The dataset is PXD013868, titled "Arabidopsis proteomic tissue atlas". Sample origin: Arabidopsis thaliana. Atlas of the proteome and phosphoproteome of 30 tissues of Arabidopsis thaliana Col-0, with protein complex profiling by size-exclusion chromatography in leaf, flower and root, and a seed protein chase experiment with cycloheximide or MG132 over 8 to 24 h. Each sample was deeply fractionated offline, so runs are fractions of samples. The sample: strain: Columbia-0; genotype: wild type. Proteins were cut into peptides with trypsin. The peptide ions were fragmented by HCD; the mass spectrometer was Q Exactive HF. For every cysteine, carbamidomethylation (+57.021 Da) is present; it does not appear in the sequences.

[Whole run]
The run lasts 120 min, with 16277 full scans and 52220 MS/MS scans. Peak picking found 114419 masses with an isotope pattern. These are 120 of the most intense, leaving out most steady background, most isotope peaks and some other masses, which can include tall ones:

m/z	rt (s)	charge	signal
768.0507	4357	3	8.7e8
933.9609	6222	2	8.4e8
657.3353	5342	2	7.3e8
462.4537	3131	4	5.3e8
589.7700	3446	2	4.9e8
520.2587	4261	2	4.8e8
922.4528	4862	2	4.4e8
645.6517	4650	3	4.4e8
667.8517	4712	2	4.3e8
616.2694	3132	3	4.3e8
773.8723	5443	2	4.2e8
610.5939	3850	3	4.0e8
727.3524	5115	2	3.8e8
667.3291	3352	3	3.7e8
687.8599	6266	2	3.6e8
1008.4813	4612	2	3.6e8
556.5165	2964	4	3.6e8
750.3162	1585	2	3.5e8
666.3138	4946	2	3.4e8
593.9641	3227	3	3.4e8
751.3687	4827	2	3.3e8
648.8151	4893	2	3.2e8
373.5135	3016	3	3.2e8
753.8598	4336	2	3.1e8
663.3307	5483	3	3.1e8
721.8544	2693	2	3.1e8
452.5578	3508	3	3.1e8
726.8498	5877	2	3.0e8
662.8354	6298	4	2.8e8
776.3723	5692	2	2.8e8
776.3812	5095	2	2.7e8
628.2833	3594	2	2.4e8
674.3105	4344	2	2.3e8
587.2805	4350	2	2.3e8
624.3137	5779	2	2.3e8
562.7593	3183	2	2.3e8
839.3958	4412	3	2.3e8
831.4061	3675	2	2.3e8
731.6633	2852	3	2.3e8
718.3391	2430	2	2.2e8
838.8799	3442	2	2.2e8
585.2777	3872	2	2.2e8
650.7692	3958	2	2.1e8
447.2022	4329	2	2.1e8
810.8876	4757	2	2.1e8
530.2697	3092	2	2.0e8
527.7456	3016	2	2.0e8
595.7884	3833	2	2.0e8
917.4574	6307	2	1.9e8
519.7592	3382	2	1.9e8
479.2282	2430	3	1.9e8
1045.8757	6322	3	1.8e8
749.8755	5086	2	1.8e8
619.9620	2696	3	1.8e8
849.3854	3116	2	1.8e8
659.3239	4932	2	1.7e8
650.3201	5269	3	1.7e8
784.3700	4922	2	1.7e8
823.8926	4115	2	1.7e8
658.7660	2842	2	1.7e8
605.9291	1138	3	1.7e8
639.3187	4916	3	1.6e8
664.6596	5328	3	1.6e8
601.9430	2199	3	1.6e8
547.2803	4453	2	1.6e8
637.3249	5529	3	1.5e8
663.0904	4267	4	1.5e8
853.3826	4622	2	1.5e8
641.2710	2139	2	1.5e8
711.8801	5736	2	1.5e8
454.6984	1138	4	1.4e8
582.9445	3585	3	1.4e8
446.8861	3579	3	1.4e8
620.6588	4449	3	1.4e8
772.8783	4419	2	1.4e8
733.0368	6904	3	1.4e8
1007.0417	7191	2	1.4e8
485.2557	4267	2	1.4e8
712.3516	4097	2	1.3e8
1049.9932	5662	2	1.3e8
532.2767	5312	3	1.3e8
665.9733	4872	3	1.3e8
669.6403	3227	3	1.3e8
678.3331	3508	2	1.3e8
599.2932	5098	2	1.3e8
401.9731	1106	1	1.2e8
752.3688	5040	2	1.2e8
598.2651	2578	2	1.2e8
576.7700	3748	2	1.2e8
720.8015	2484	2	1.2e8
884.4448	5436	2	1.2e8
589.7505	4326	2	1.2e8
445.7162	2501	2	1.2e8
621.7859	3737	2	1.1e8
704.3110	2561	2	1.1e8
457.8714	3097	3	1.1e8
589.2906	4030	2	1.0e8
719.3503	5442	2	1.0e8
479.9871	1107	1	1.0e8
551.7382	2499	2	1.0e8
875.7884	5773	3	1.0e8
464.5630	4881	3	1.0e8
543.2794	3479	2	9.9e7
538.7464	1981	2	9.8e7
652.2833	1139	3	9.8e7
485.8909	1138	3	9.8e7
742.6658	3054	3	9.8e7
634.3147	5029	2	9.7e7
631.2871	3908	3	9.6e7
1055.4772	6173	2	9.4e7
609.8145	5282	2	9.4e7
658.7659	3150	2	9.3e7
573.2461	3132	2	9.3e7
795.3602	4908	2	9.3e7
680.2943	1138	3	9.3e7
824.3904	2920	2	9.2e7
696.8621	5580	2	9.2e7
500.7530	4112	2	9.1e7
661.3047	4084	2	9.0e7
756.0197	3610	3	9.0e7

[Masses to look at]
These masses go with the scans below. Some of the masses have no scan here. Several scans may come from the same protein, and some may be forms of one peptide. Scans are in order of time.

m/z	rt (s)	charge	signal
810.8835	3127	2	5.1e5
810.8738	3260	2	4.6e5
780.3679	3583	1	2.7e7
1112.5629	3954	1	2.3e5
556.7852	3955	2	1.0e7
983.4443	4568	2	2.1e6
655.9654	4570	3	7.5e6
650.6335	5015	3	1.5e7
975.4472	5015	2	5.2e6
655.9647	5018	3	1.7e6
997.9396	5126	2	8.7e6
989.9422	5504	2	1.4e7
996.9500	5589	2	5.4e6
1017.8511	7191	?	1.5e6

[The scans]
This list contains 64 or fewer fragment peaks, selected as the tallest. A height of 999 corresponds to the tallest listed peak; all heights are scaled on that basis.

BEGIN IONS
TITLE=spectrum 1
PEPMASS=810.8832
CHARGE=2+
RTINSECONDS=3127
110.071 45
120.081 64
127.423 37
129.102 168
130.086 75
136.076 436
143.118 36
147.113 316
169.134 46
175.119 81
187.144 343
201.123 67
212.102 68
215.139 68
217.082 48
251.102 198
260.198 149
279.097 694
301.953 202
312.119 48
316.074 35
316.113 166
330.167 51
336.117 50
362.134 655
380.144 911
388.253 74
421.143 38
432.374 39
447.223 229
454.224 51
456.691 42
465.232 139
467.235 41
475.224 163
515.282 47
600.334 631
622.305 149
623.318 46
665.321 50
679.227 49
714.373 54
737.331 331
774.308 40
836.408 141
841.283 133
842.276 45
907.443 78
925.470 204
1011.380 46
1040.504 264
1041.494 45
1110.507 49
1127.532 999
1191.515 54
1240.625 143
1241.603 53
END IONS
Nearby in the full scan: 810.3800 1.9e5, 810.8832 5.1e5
Interpreted peaks:
y10: 1127.53
b3: 380.14
b2: 279.10
b3-H2O: 362.13
y5: 600.33
imm(Y): 136.08
internal-TI-CO: 187.14
y1: 147.11
y9: 1040.50
y8: 925.47
a2: 251.10
y1-H2O: 129.10
b4-H2O: 475.22
y2: 260.20
y11: 1240.63
y1-NH3: 130.09
y3: 388.25
internal-TI: 215.14
internal-NP: 212.10
internal-IS: 201.12
y6: 714.37
internal-DTI: 330.17
internal-PNPDQI: 665.32
y10-NH3: 1110.51
internal-DT: 217.08
Ranked matches:
1) YDTISDNPNPDQIK with an M+1 precursor	almost certain, 99%
Protein: At1g55570/T5A14_1 (SKS12, Q9ZVV4)

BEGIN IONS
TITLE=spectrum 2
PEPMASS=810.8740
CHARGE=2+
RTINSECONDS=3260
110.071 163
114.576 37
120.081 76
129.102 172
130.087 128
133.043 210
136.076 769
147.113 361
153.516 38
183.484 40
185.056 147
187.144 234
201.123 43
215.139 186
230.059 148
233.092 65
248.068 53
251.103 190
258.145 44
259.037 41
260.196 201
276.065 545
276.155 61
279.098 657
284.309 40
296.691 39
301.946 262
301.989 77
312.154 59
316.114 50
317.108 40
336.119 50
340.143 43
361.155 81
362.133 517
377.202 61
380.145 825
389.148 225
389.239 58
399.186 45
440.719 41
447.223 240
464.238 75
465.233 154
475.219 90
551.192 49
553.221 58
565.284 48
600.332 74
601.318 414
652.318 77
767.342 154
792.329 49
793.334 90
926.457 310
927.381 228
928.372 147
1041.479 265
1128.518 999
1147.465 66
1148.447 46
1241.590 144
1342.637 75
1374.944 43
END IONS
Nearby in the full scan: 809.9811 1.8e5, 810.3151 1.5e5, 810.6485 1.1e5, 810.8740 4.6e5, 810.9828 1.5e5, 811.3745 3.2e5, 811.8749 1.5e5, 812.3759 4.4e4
Interpreted peaks:
y10: 1128.52
b3: 380.15
imm(Y): 136.08
b2: 279.10
b3-H2O: 362.13
y5: 601.32
y1: 147.11
y8: 926.46
y9: 1041.48
internal-TI-CO: 187.14
y2: 260.20
a2: 251.10
internal-TI: 215.14
y1-H2O: 129.10
y11: 1241.59
y1-NH3: 130.09
b4-H2O: 475.22
y12: 1342.64
y3: 389.24
internal-PNPDQ[Deamidated]: 553.22
internal-IS: 201.12
internal-SDN: 317.11
Ranked matches:
1) YDTISDNPNPDQ[Deamidated]IK	highly likely, 95%
Protein: At1g55570/T5A14_1 (SKS12, Q9ZVV4)

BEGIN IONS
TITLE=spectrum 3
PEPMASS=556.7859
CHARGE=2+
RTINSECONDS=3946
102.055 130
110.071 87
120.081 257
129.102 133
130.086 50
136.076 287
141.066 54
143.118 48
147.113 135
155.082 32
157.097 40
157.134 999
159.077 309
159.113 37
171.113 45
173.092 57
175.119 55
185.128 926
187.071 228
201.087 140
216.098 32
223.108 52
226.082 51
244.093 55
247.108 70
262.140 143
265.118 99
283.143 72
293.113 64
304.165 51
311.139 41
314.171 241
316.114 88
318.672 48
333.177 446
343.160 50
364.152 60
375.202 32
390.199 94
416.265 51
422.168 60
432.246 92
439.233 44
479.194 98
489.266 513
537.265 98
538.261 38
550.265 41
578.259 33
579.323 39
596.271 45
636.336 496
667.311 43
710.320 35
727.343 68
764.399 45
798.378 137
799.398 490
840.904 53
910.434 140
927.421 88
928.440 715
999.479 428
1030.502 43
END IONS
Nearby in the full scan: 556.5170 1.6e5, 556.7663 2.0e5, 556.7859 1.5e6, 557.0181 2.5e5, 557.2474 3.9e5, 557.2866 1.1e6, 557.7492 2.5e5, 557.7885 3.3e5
Interpreted peaks:
a2: 157.13
b2: 185.13
y8: 928.44
y5: 489.27
y6: 636.34
y7: 799.40
y3: 333.18
y9: 999.48
internal-AD-CO: 159.08
imm(Y): 136.08
imm(F): 120.08
b3: 314.17
internal-AD: 187.07
y2: 262.14
y8-H2O: 910.43
internal-AE: 201.09
y1: 147.11
y1-H2O: 129.10
imm(E): 102.06
internal-EY-CO: 265.12
y4: 432.25
internal-YF-CO: 283.14
internal-EY: 293.11
internal-AEY: 364.15
internal-AE-CO: 173.09
internal-FGV: 304.17
internal-GVAD: 343.16
y1-NH3: 130.09
internal-VA-CO: 143.12
y6(2+): 318.67
internal-VA: 171.11
internal-YF: 311.14
internal-GV: 157.10
internal-FGVA: 375.20
Ranked matches:
1) LAEYFGVADK	almost certain, 99%
Protein: At1g55570/T5A14_1 (SKS12, Q9ZVV4)

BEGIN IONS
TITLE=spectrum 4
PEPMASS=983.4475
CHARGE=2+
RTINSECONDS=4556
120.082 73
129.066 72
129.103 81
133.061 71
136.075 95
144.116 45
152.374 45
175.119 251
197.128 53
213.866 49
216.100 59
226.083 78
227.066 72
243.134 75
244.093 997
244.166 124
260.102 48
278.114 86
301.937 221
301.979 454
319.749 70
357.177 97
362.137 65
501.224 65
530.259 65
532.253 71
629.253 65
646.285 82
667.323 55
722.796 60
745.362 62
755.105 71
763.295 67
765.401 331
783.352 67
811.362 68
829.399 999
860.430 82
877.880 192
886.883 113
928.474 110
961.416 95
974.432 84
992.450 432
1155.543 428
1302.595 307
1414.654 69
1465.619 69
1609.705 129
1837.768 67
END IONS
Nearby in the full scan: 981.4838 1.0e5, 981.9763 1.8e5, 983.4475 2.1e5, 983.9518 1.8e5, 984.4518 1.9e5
Interpreted peaks:
y7: 829.40
b2: 244.09
y8: 992.45
y9: 1155.54
y7-CH4SO: 765.40
y10: 1302.60
y1: 175.12
y13: 1609.71
b3: 357.18
imm(Y): 136.08
b8: 974.43
b6-H2O: 646.29
b2-H2O: 226.08
imm(F): 120.08
b2-NH3: 227.07
b7: 811.36
y4: 530.26
b5: 501.22
a2: 216.10
Ranked matches:
1) DQIGSYFYYPTTAM[Oxidation]HR	almost certain, 99%
Protein: At1g55570/T5A14_1 (SKS12, Q9ZVV4)

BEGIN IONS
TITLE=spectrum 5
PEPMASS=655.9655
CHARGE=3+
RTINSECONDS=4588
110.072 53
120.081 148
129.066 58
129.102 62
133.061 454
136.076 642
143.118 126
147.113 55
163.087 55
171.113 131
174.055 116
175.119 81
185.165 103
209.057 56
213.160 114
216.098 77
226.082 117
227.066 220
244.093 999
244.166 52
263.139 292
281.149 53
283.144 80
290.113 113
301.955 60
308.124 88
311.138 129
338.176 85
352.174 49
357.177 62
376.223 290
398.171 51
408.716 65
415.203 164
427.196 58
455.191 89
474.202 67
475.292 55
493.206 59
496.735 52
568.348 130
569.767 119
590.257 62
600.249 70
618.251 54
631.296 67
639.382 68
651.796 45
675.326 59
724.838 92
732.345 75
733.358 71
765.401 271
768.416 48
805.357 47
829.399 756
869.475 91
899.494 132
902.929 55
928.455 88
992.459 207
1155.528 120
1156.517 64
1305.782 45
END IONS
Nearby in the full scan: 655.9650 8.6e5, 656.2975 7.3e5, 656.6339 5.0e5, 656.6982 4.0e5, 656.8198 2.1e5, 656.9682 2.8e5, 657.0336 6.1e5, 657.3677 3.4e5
The same neutral mass as scan 4, in a different charge state. Shared peaks include that scan's b2, b3, y1, y7, y8 and y9.
Interpreted peaks:
b2: 244.09
y7: 829.40
imm(Y): 136.08
y7-CH4SO: 765.40
b2-NH3: 227.07
y8: 992.46
y7(2+): 415.20
imm(F): 120.08
internal-IG: 171.11
internal-YF: 311.14
internal-IG-CO: 143.12
y9: 1155.53
b2-H2O: 226.08
internal-GSY-H2O: 290.11
internal-GSYF: 455.19
internal-GSY: 308.12
y1: 175.12
internal-YF-CO: 283.14
a2: 216.10
y6: 732.35
y5: 631.30
internal-YFY: 474.20
b3: 357.18
imm(H): 110.07
y8(2+): 496.74
internal-SYF: 398.17
y13(2+): 805.36
y10(2+): 651.80
Ranked matches:
1) DQIGSYFYYPTTAM[Oxidation]HR	almost certain, 99%
Protein: At1g55570/T5A14_1 (SKS12, Q9ZVV4)

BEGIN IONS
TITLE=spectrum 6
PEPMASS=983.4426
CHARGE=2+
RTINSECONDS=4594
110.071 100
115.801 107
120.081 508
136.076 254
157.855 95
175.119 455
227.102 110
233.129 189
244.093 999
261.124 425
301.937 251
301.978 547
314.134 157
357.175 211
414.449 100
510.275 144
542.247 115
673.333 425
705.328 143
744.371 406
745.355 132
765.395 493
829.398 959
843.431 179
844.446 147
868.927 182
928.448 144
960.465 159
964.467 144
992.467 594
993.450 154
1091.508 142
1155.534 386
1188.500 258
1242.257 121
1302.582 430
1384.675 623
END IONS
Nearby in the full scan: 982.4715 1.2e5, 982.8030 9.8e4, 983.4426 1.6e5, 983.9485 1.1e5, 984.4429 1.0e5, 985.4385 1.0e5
The same neutral mass as scan 5, at another charge and at about the same time. Shared peaks include scan 5's b2, b3, y1, y7, y8 and y9.
Interpreted peaks:
b2: 244.09
y7: 829.40
y8: 992.47
imm(F): 120.08
y7-CH4SO: 765.40
y1: 175.12
y10: 1302.58
internal-YP: 261.12
y9: 1155.53
imm(Y): 136.08
b3: 357.18
internal-YP-CO: 233.13
imm(H): 110.07
Ranked matches:
1) DQIGSYFYYPTTAM[Oxidation]HR	highly likely, 90%
Protein: At1g55570/T5A14_1 (SKS12, Q9ZVV4)

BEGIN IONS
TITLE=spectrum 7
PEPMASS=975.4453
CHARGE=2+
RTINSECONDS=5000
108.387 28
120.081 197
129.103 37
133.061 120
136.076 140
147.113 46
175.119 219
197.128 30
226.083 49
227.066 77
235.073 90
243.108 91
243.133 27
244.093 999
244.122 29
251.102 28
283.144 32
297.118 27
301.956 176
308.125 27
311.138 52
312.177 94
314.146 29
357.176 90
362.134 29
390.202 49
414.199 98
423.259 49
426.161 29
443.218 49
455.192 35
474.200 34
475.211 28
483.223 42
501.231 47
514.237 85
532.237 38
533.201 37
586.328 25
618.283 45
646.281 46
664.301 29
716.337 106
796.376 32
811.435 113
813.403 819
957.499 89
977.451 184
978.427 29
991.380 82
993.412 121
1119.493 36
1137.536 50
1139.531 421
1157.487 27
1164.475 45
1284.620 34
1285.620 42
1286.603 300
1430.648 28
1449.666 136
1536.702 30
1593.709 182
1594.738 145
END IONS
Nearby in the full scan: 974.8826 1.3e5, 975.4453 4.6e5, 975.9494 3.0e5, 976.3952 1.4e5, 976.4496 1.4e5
Relative to scan 6, the neutral mass is about 15.99 Da lighter. Shared peaks include scan 6's b2, b3 and y1. Shifted by that mass: that scan's y7 to 813.40, y9 to 1139.53, y10 to 1286.60.
Interpreted peaks:
b2: 244.09
y7: 813.40
y9: 1139.53
y10: 1286.60
y1: 175.12
imm(F): 120.08
y13: 1593.71
imm(Y): 136.08
y11: 1449.67
b4: 414.20
y2: 312.18
b3: 357.18
b2-NH3: 227.07
internal-YF: 311.14
y3: 443.22
b2-H2O: 226.08
b5: 501.23
b6-H2O: 646.28
b5-H2O: 483.22
b9-H2O: 1119.49
internal-GSYF: 455.19
internal-YFY: 474.20
y7-NH3: 796.38
internal-YF-CO: 283.14
y12: 1536.70
b6: 664.30
internal-SY: 251.10
internal-GSY: 308.13
Ranked matches:
1) DQIGSYFYYPTTAMHR	almost certain, 99%
Protein: At1g55570/T5A14_1 (SKS12, Q9ZVV4)

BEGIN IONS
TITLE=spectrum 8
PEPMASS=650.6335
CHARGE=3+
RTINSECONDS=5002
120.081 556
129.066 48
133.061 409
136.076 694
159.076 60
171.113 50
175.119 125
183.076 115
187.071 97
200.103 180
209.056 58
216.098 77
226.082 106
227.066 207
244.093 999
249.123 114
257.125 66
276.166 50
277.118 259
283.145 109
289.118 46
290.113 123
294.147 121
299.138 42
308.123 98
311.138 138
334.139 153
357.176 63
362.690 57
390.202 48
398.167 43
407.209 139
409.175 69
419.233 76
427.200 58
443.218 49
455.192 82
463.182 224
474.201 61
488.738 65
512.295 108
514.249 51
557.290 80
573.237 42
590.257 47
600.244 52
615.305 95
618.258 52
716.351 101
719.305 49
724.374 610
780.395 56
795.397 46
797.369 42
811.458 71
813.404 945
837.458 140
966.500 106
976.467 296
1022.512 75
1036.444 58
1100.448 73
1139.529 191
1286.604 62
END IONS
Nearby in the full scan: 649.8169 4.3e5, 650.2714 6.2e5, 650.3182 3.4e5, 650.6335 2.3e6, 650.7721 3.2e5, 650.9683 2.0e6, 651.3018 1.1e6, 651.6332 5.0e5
Same neutral mass as scan 7, at another charge and at about the same time. Recurring here: scan 7's b2, b3, y1, y3, y7, y9 and y10.
Interpreted peaks:
b2: 244.09
y7: 813.40
imm(Y): 136.08
imm(F): 120.08
y8: 976.47
b2-NH3: 227.07
y9: 1139.53
y7(2+): 407.21
internal-YF: 311.14
y1: 175.12
internal-GSY-H2O: 290.11
internal-YF-CO: 283.15
b2-H2O: 226.08
y6: 716.35
internal-GSY: 308.12
y5: 615.31
internal-GSYF: 455.19
a2: 216.10
y8(2+): 488.74
b3: 357.18
y10: 1286.60
internal-YFY: 474.20
internal-IG: 171.11
y3: 443.22
y7-H2O: 795.40
y13(2+): 797.37
Ranked matches:
1) DQIGSYFYYPTTAMHR	almost certain, 99%
Protein: At1g55570/T5A14_1 (SKS12, Q9ZVV4)

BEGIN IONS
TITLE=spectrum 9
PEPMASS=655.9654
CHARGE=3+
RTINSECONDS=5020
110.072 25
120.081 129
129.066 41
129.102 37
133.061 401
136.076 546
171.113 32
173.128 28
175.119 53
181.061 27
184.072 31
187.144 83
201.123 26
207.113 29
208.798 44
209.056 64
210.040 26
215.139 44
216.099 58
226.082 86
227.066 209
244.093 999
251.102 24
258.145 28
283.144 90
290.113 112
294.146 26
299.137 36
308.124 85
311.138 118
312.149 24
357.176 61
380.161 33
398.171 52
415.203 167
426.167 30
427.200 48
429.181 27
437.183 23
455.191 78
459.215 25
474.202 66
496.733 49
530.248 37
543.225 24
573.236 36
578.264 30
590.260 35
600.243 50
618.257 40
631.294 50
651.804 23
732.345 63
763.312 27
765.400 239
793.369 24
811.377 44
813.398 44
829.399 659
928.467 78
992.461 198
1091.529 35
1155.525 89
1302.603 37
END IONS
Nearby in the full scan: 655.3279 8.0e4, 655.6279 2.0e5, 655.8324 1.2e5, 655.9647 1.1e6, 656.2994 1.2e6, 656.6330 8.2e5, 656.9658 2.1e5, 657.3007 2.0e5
Same precursor as scan 5, but 7 min later. Recurring here: that scan's y5, y6, y7, y7(2+), y8, y8(2+), y9 and y10(2+).
Interpreted peaks:
b2: 244.09
y7: 829.40
imm(Y): 136.08
y7-CH4SO: 765.40
b2-NH3: 227.07
y8: 992.46
y7(2+): 415.20
imm(F): 120.08
internal-YF: 311.14
internal-GSY-H2O: 290.11
internal-YF-CO: 283.14
y9: 1155.53
b2-H2O: 226.08
internal-GSY: 308.12
internal-GSYF: 455.19
y8-CH4SO: 928.47
internal-YFY: 474.20
y6: 732.35
b3: 357.18
a2: 216.10
y1: 175.12
internal-SYF: 398.17
y5: 631.29
y8(2+): 496.73
y4: 530.25
y10: 1302.60
y9-CH4SO: 1091.53
internal-SYF-H2O: 380.16
internal-IG: 171.11
y9(2+): 578.26
internal-IGS: 258.15
imm(H): 110.07
y3: 459.22
internal-SY: 251.10
y10(2+): 651.80
Ranked matches:
1) DQIGSYFYYPTTAM[Oxidation]HR	almost certain, 99%
Protein: At1g55570/T5A14_1 (SKS12, Q9ZVV4)

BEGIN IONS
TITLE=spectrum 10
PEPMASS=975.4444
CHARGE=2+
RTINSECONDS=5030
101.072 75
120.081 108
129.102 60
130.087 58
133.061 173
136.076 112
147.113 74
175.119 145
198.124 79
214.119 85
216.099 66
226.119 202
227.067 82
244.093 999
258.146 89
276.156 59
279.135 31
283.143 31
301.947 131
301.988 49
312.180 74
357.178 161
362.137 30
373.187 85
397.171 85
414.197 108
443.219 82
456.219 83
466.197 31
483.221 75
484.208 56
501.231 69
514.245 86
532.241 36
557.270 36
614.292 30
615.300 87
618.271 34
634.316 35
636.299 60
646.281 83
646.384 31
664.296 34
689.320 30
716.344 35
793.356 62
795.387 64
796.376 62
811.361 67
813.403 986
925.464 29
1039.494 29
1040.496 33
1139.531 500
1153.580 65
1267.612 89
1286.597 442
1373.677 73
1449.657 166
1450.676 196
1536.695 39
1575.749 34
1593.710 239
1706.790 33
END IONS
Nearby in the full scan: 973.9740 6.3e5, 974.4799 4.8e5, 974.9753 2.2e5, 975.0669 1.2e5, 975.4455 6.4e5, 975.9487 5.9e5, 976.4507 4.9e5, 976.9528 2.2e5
The same precursor as scan 7. Recurring here: scan 7's y2, y3, y7, y9, y10, y11, y12 and y13.
Interpreted peaks:
b2: 244.09
y7: 813.40
y9: 1139.53
y10: 1286.60
y13: 1593.71
y11: 1449.66
b3: 357.18
y1: 175.12
imm(Y): 136.08
imm(F): 120.08
b4: 414.20
internal-IGS: 258.15
y5: 615.30
b4-NH3: 397.17
b6-H2O: 646.28
y3: 443.22
b2-NH3: 227.07
imm(Q): 101.07
b5-H2O: 483.22
y2: 312.18
b5: 501.23
b7: 811.36
a2: 216.10
y7-H2O: 795.39
y7-NH3: 796.38
b7-H2O: 793.36
a6: 636.30
b5-NH3: 484.21
y12: 1536.70
y6: 716.34
b6: 664.30
y14: 1706.79
Ranked matches:
1) DQIGSYFYYPTTAMHR	almost certain, 99%
Protein: At1g55570/T5A14_1 (SKS12, Q9ZVV4)

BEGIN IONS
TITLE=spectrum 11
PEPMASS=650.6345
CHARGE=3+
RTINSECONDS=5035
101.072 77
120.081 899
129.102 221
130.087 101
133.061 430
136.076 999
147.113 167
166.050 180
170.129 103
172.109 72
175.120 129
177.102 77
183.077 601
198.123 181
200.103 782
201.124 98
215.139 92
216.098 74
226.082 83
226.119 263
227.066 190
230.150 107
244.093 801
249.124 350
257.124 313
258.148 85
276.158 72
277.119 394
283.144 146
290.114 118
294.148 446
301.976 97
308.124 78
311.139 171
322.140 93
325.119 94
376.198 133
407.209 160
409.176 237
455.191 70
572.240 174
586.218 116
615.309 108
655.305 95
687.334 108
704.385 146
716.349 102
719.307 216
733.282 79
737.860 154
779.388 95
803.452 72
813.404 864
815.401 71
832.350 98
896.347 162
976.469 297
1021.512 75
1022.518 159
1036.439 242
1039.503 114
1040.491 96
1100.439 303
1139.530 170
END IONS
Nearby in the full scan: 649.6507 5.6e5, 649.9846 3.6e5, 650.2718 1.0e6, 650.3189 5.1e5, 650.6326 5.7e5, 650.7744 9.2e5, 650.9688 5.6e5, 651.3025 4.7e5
The same precursor as scan 8. The peaks in common include scan 8's b2, y1, y5, y6, y7, y7(2+), y8 and y9.
Interpreted peaks:
imm(Y): 136.08
imm(F): 120.08
y7: 813.40
b2: 244.09
y8: 976.47
b2-NH3: 227.07
y9: 1139.53
y7(2+): 407.21
y1: 175.12
internal-GSY-H2O: 290.11
y5: 615.31
y6: 716.35
b2-H2O: 226.08
internal-GSY: 308.12
imm(Q): 101.07
a2: 216.10
internal-GSYF: 455.19
Ranked matches:
1) DQIGSYFYYPTTAMHR	highly likely, 90%
Protein: At1g55570/T5A14_1 (SKS12, Q9ZVV4)

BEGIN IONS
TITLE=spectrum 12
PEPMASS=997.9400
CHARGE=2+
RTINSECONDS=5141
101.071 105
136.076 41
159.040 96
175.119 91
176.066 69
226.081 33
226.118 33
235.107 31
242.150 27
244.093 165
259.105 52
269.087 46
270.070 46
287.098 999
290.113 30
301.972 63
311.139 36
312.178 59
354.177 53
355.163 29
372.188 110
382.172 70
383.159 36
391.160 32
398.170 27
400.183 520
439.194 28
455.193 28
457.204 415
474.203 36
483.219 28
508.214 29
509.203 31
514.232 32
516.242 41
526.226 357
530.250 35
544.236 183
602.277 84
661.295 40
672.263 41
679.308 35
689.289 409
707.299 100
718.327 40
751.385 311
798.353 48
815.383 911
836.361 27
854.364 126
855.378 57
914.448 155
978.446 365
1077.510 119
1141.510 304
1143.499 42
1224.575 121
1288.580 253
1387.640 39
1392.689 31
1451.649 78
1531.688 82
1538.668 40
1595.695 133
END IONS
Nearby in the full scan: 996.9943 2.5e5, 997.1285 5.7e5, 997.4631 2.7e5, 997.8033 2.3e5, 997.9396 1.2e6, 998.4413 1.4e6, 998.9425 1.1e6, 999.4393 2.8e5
Interpreted peaks:
b2: 287.10
y7: 815.38
b3: 400.18
b4: 457.20
b6-H2O: 689.29
y8: 978.45
b5-H2O: 526.23
y7-CH4SO: 751.39
y9: 1141.51
y10: 1288.58
b5: 544.24
y8-CH4SO: 914.45
y13: 1595.70
b7: 854.36
y10-CH4SO: 1224.58
y9-CH4SO: 1077.51
a3: 372.19
imm(Q): 101.07
b6: 707.30
b1: 159.04
y1: 175.12
y13-CH4SO: 1531.69
y11: 1451.65
b3-H2O: 382.17
y2: 312.18
a2: 259.11
y13(2+): 798.35
b2-NH3: 270.07
b2-H2O: 269.09
imm(Y): 136.08
a5: 516.24
y6: 718.33
y12: 1538.67
y11-CH4SO: 1387.64
internal-YF: 311.14
b3-NH3: 383.16
internal-YFY: 474.20
y4: 530.25
a6: 679.31
b4-H2O: 439.19
internal-GSYF: 455.19
b7-H2O: 836.36
internal-SYF: 398.17
internal-QI: 242.15
Ranked matches:
1) [Carbamyl]-DQIGSYFYYPSTAM[Oxidation]HR	highly likely, 90%
Protein: a variant or close relative of At1g55570/T5A14_1 (SKS12, Q9ZVV4)

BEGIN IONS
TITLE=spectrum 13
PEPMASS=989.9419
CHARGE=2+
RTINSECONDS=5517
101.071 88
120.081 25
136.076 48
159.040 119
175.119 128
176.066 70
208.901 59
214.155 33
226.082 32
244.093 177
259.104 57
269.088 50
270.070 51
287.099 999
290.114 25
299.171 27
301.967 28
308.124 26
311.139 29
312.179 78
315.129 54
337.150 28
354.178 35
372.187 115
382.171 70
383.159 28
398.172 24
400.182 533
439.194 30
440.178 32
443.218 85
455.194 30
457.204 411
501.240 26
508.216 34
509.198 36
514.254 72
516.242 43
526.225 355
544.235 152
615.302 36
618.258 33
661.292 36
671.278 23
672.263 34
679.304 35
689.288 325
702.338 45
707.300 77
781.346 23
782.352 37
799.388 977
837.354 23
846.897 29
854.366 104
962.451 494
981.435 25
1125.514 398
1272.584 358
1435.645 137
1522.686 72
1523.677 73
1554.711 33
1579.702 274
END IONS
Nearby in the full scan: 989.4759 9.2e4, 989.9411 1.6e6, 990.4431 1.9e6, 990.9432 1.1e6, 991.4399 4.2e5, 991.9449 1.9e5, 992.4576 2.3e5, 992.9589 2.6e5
Against scan 12, this peptide measures about 16.00 Da lighter. Shared peaks include that scan's b2, b3, b4, b5, b6, b7, y1 and y2. Moved by the same mass: that scan's y4 to 514.25, y6 to 702.34, y7 to 799.39, y8 to 962.45, y9 to 1125.51.
Interpreted peaks:
b2: 287.10
y7: 799.39
b3: 400.18
y8: 962.45
b4: 457.20
y9: 1125.51
y10: 1272.58
b5-H2O: 526.23
b6-H2O: 689.29
y13: 1579.70
b5: 544.24
y11: 1435.65
y1: 175.12
b1: 159.04
a3: 372.19
b7: 854.37
imm(Q): 101.07
y3: 443.22
y2: 312.18
b6: 707.30
y12 M+1: 1523.68
y4: 514.25
y12: 1522.69
b3-H2O: 382.17
a2: 259.10
b2-NH3: 270.07
b2-H2O: 269.09
imm(Y): 136.08
y6: 702.34
a5: 516.24
y5: 615.30
a6: 679.30
b4-NH3: 440.18
internal-GSYF: 455.19
b4-H2O: 439.19
internal-YF: 311.14
y14(2+): 846.90
b3-NH3: 383.16
internal-QIG: 299.17
internal-GSY: 308.12
imm(F): 120.08
internal-GSY-H2O: 290.11
precursor-NH3(2+): 981.44
internal-SYF: 398.17
y13-H2O(2+): 781.35
Ranked matches:
1) [Carbamyl]-DQIGSYFYYPSTAMHR	highly likely, 85%
2) other	less likely, 15%
Protein: a variant or close relative of At1g55570/T5A14_1 (SKS12, Q9ZVV4)

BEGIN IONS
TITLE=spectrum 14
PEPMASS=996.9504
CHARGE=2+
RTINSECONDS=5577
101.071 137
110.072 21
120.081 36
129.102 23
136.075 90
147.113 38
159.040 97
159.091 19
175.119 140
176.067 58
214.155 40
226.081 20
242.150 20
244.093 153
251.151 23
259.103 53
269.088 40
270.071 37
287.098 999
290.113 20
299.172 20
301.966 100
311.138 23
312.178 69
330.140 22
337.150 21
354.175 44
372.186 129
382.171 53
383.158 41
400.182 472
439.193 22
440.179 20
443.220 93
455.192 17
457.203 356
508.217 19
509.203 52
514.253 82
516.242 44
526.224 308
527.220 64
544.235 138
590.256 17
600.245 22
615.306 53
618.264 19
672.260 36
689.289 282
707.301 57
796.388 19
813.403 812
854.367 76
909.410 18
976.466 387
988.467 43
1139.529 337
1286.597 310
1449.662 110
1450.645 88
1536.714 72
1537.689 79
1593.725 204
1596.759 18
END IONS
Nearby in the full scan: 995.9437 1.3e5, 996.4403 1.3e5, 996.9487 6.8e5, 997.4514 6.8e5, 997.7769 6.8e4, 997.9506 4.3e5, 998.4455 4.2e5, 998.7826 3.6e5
Compared with scan 11, the neutral mass is about 43.00 Da heavier. Recurring here: that scan's y1, y5, y7, y8 and y9. Moved by the same mass: that scan's b2 to 287.10.
Interpreted peaks:
b2: 287.10
y7: 813.40
b3: 400.18
y8: 976.47
b4: 457.20
y9: 1139.53
y10: 1286.60
b5-H2O: 526.22
b6-H2O: 689.29
y13: 1593.73
y1: 175.12
b5: 544.24
imm(Q): 101.07
a3: 372.19
y11: 1449.66
b1: 159.04
y3: 443.22
imm(Y): 136.08
y4: 514.25
b7: 854.37
y2: 312.18
b6: 707.30
y5: 615.31
a2: 259.10
b3-H2O: 382.17
a5: 516.24
b3-NH3: 383.16
internal-QI-CO: 214.16
b2-H2O: 269.09
b2-NH3: 270.07
imm(F): 120.08
internal-YF: 311.14
b4-H2O: 439.19
imm(H): 110.07
internal-QIG: 299.17
b4-NH3: 440.18
internal-QI: 242.15
internal-GSYF: 455.19
Ranked matches:
1) [Carbamyl]-DQIGSYFYYPTTAMHR	highly likely, 90%
Protein: At1g55570/T5A14_1 (SKS12, Q9ZVV4)

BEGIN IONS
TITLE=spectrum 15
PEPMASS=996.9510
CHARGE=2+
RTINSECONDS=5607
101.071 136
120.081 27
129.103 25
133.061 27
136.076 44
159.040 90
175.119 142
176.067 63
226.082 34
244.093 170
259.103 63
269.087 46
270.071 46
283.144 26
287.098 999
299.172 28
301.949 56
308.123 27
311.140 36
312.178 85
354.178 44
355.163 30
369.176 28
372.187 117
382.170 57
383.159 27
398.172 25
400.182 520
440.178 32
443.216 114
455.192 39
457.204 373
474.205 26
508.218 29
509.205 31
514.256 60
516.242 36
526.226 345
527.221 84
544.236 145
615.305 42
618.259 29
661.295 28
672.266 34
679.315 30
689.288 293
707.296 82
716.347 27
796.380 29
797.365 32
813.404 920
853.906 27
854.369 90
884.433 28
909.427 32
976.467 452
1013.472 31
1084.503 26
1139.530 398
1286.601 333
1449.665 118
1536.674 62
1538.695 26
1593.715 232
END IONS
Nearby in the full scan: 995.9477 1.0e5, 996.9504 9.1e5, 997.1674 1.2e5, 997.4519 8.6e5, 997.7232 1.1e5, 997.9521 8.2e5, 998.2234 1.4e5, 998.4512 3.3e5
Same precursor as scan 14. Recurring here: that scan's y4, y5, y7, y8, y9, y10, y11 and y13.
Interpreted peaks:
b2: 287.10
y7: 813.40
b3: 400.18
y8: 976.47
y9: 1139.53
b4: 457.20
b5-H2O: 526.23
y10: 1286.60
b6-H2O: 689.29
y13: 1593.72
b5: 544.24
y1: 175.12
imm(Q): 101.07
y11: 1449.67
a3: 372.19
y3: 443.22
b1: 159.04
b7: 854.37
y2: 312.18
b6: 707.30
a2: 259.10
y4: 514.26
b3-H2O: 382.17
b2-H2O: 269.09
b2-NH3: 270.07
imm(Y): 136.08
y5: 615.31
internal-GSYF: 455.19
internal-YF: 311.14
a5: 516.24
y15-NH3(2+): 909.43
y13(2+): 797.37
b4-NH3: 440.18
y7-NH3: 796.38
internal-QIG: 299.17
y14(2+): 853.91
imm(F): 120.08
internal-GSY: 308.12
b3-NH3: 383.16
y6: 716.35
internal-YFY: 474.21
internal-YF-CO: 283.14
internal-SYF: 398.17
Ranked matches:
1) [Carbamyl]-DQIGSYFYYPTTAMHR	highly likely, 90%
Protein: At1g55570/T5A14_1 (SKS12, Q9ZVV4)

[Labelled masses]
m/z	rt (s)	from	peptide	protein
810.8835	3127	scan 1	YDTISDNPNPDQIK with an M+1 precursor	SKS12
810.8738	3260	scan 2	YDTISDNPNPDQ[Deamidated]IK	SKS12
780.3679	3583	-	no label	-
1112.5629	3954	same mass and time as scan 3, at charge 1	LAEYFGVADK	SKS12
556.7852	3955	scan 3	LAEYFGVADK	SKS12
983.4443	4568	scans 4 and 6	DQIGSYFYYPTTAM[Oxidation]HR	SKS12
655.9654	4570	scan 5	DQIGSYFYYPTTAM[Oxidation]HR	SKS12
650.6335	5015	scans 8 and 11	DQIGSYFYYPTTAMHR	SKS12
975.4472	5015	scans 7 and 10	DQIGSYFYYPTTAMHR	SKS12
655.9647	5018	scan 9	DQIGSYFYYPTTAM[Oxidation]HR	SKS12
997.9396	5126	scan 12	[Carbamyl]-DQIGSYFYYPSTAM[Oxidation]HR	a variant or close relative of SKS12
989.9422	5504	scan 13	[Carbamyl]-DQIGSYFYYPSTAMHR	a variant or close relative of SKS12
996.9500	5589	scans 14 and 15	[Carbamyl]-DQIGSYFYYPTTAMHR	SKS12
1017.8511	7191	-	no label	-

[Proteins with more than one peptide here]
- Scans 1, 2, 3, 4, 5, 6, 7, 8, 9, 10, 11, 12, 13, 14 and 15: 4 peptides of At1g55570/T5A14_1 (SKS12, Q9ZVV4) or of its close relatives.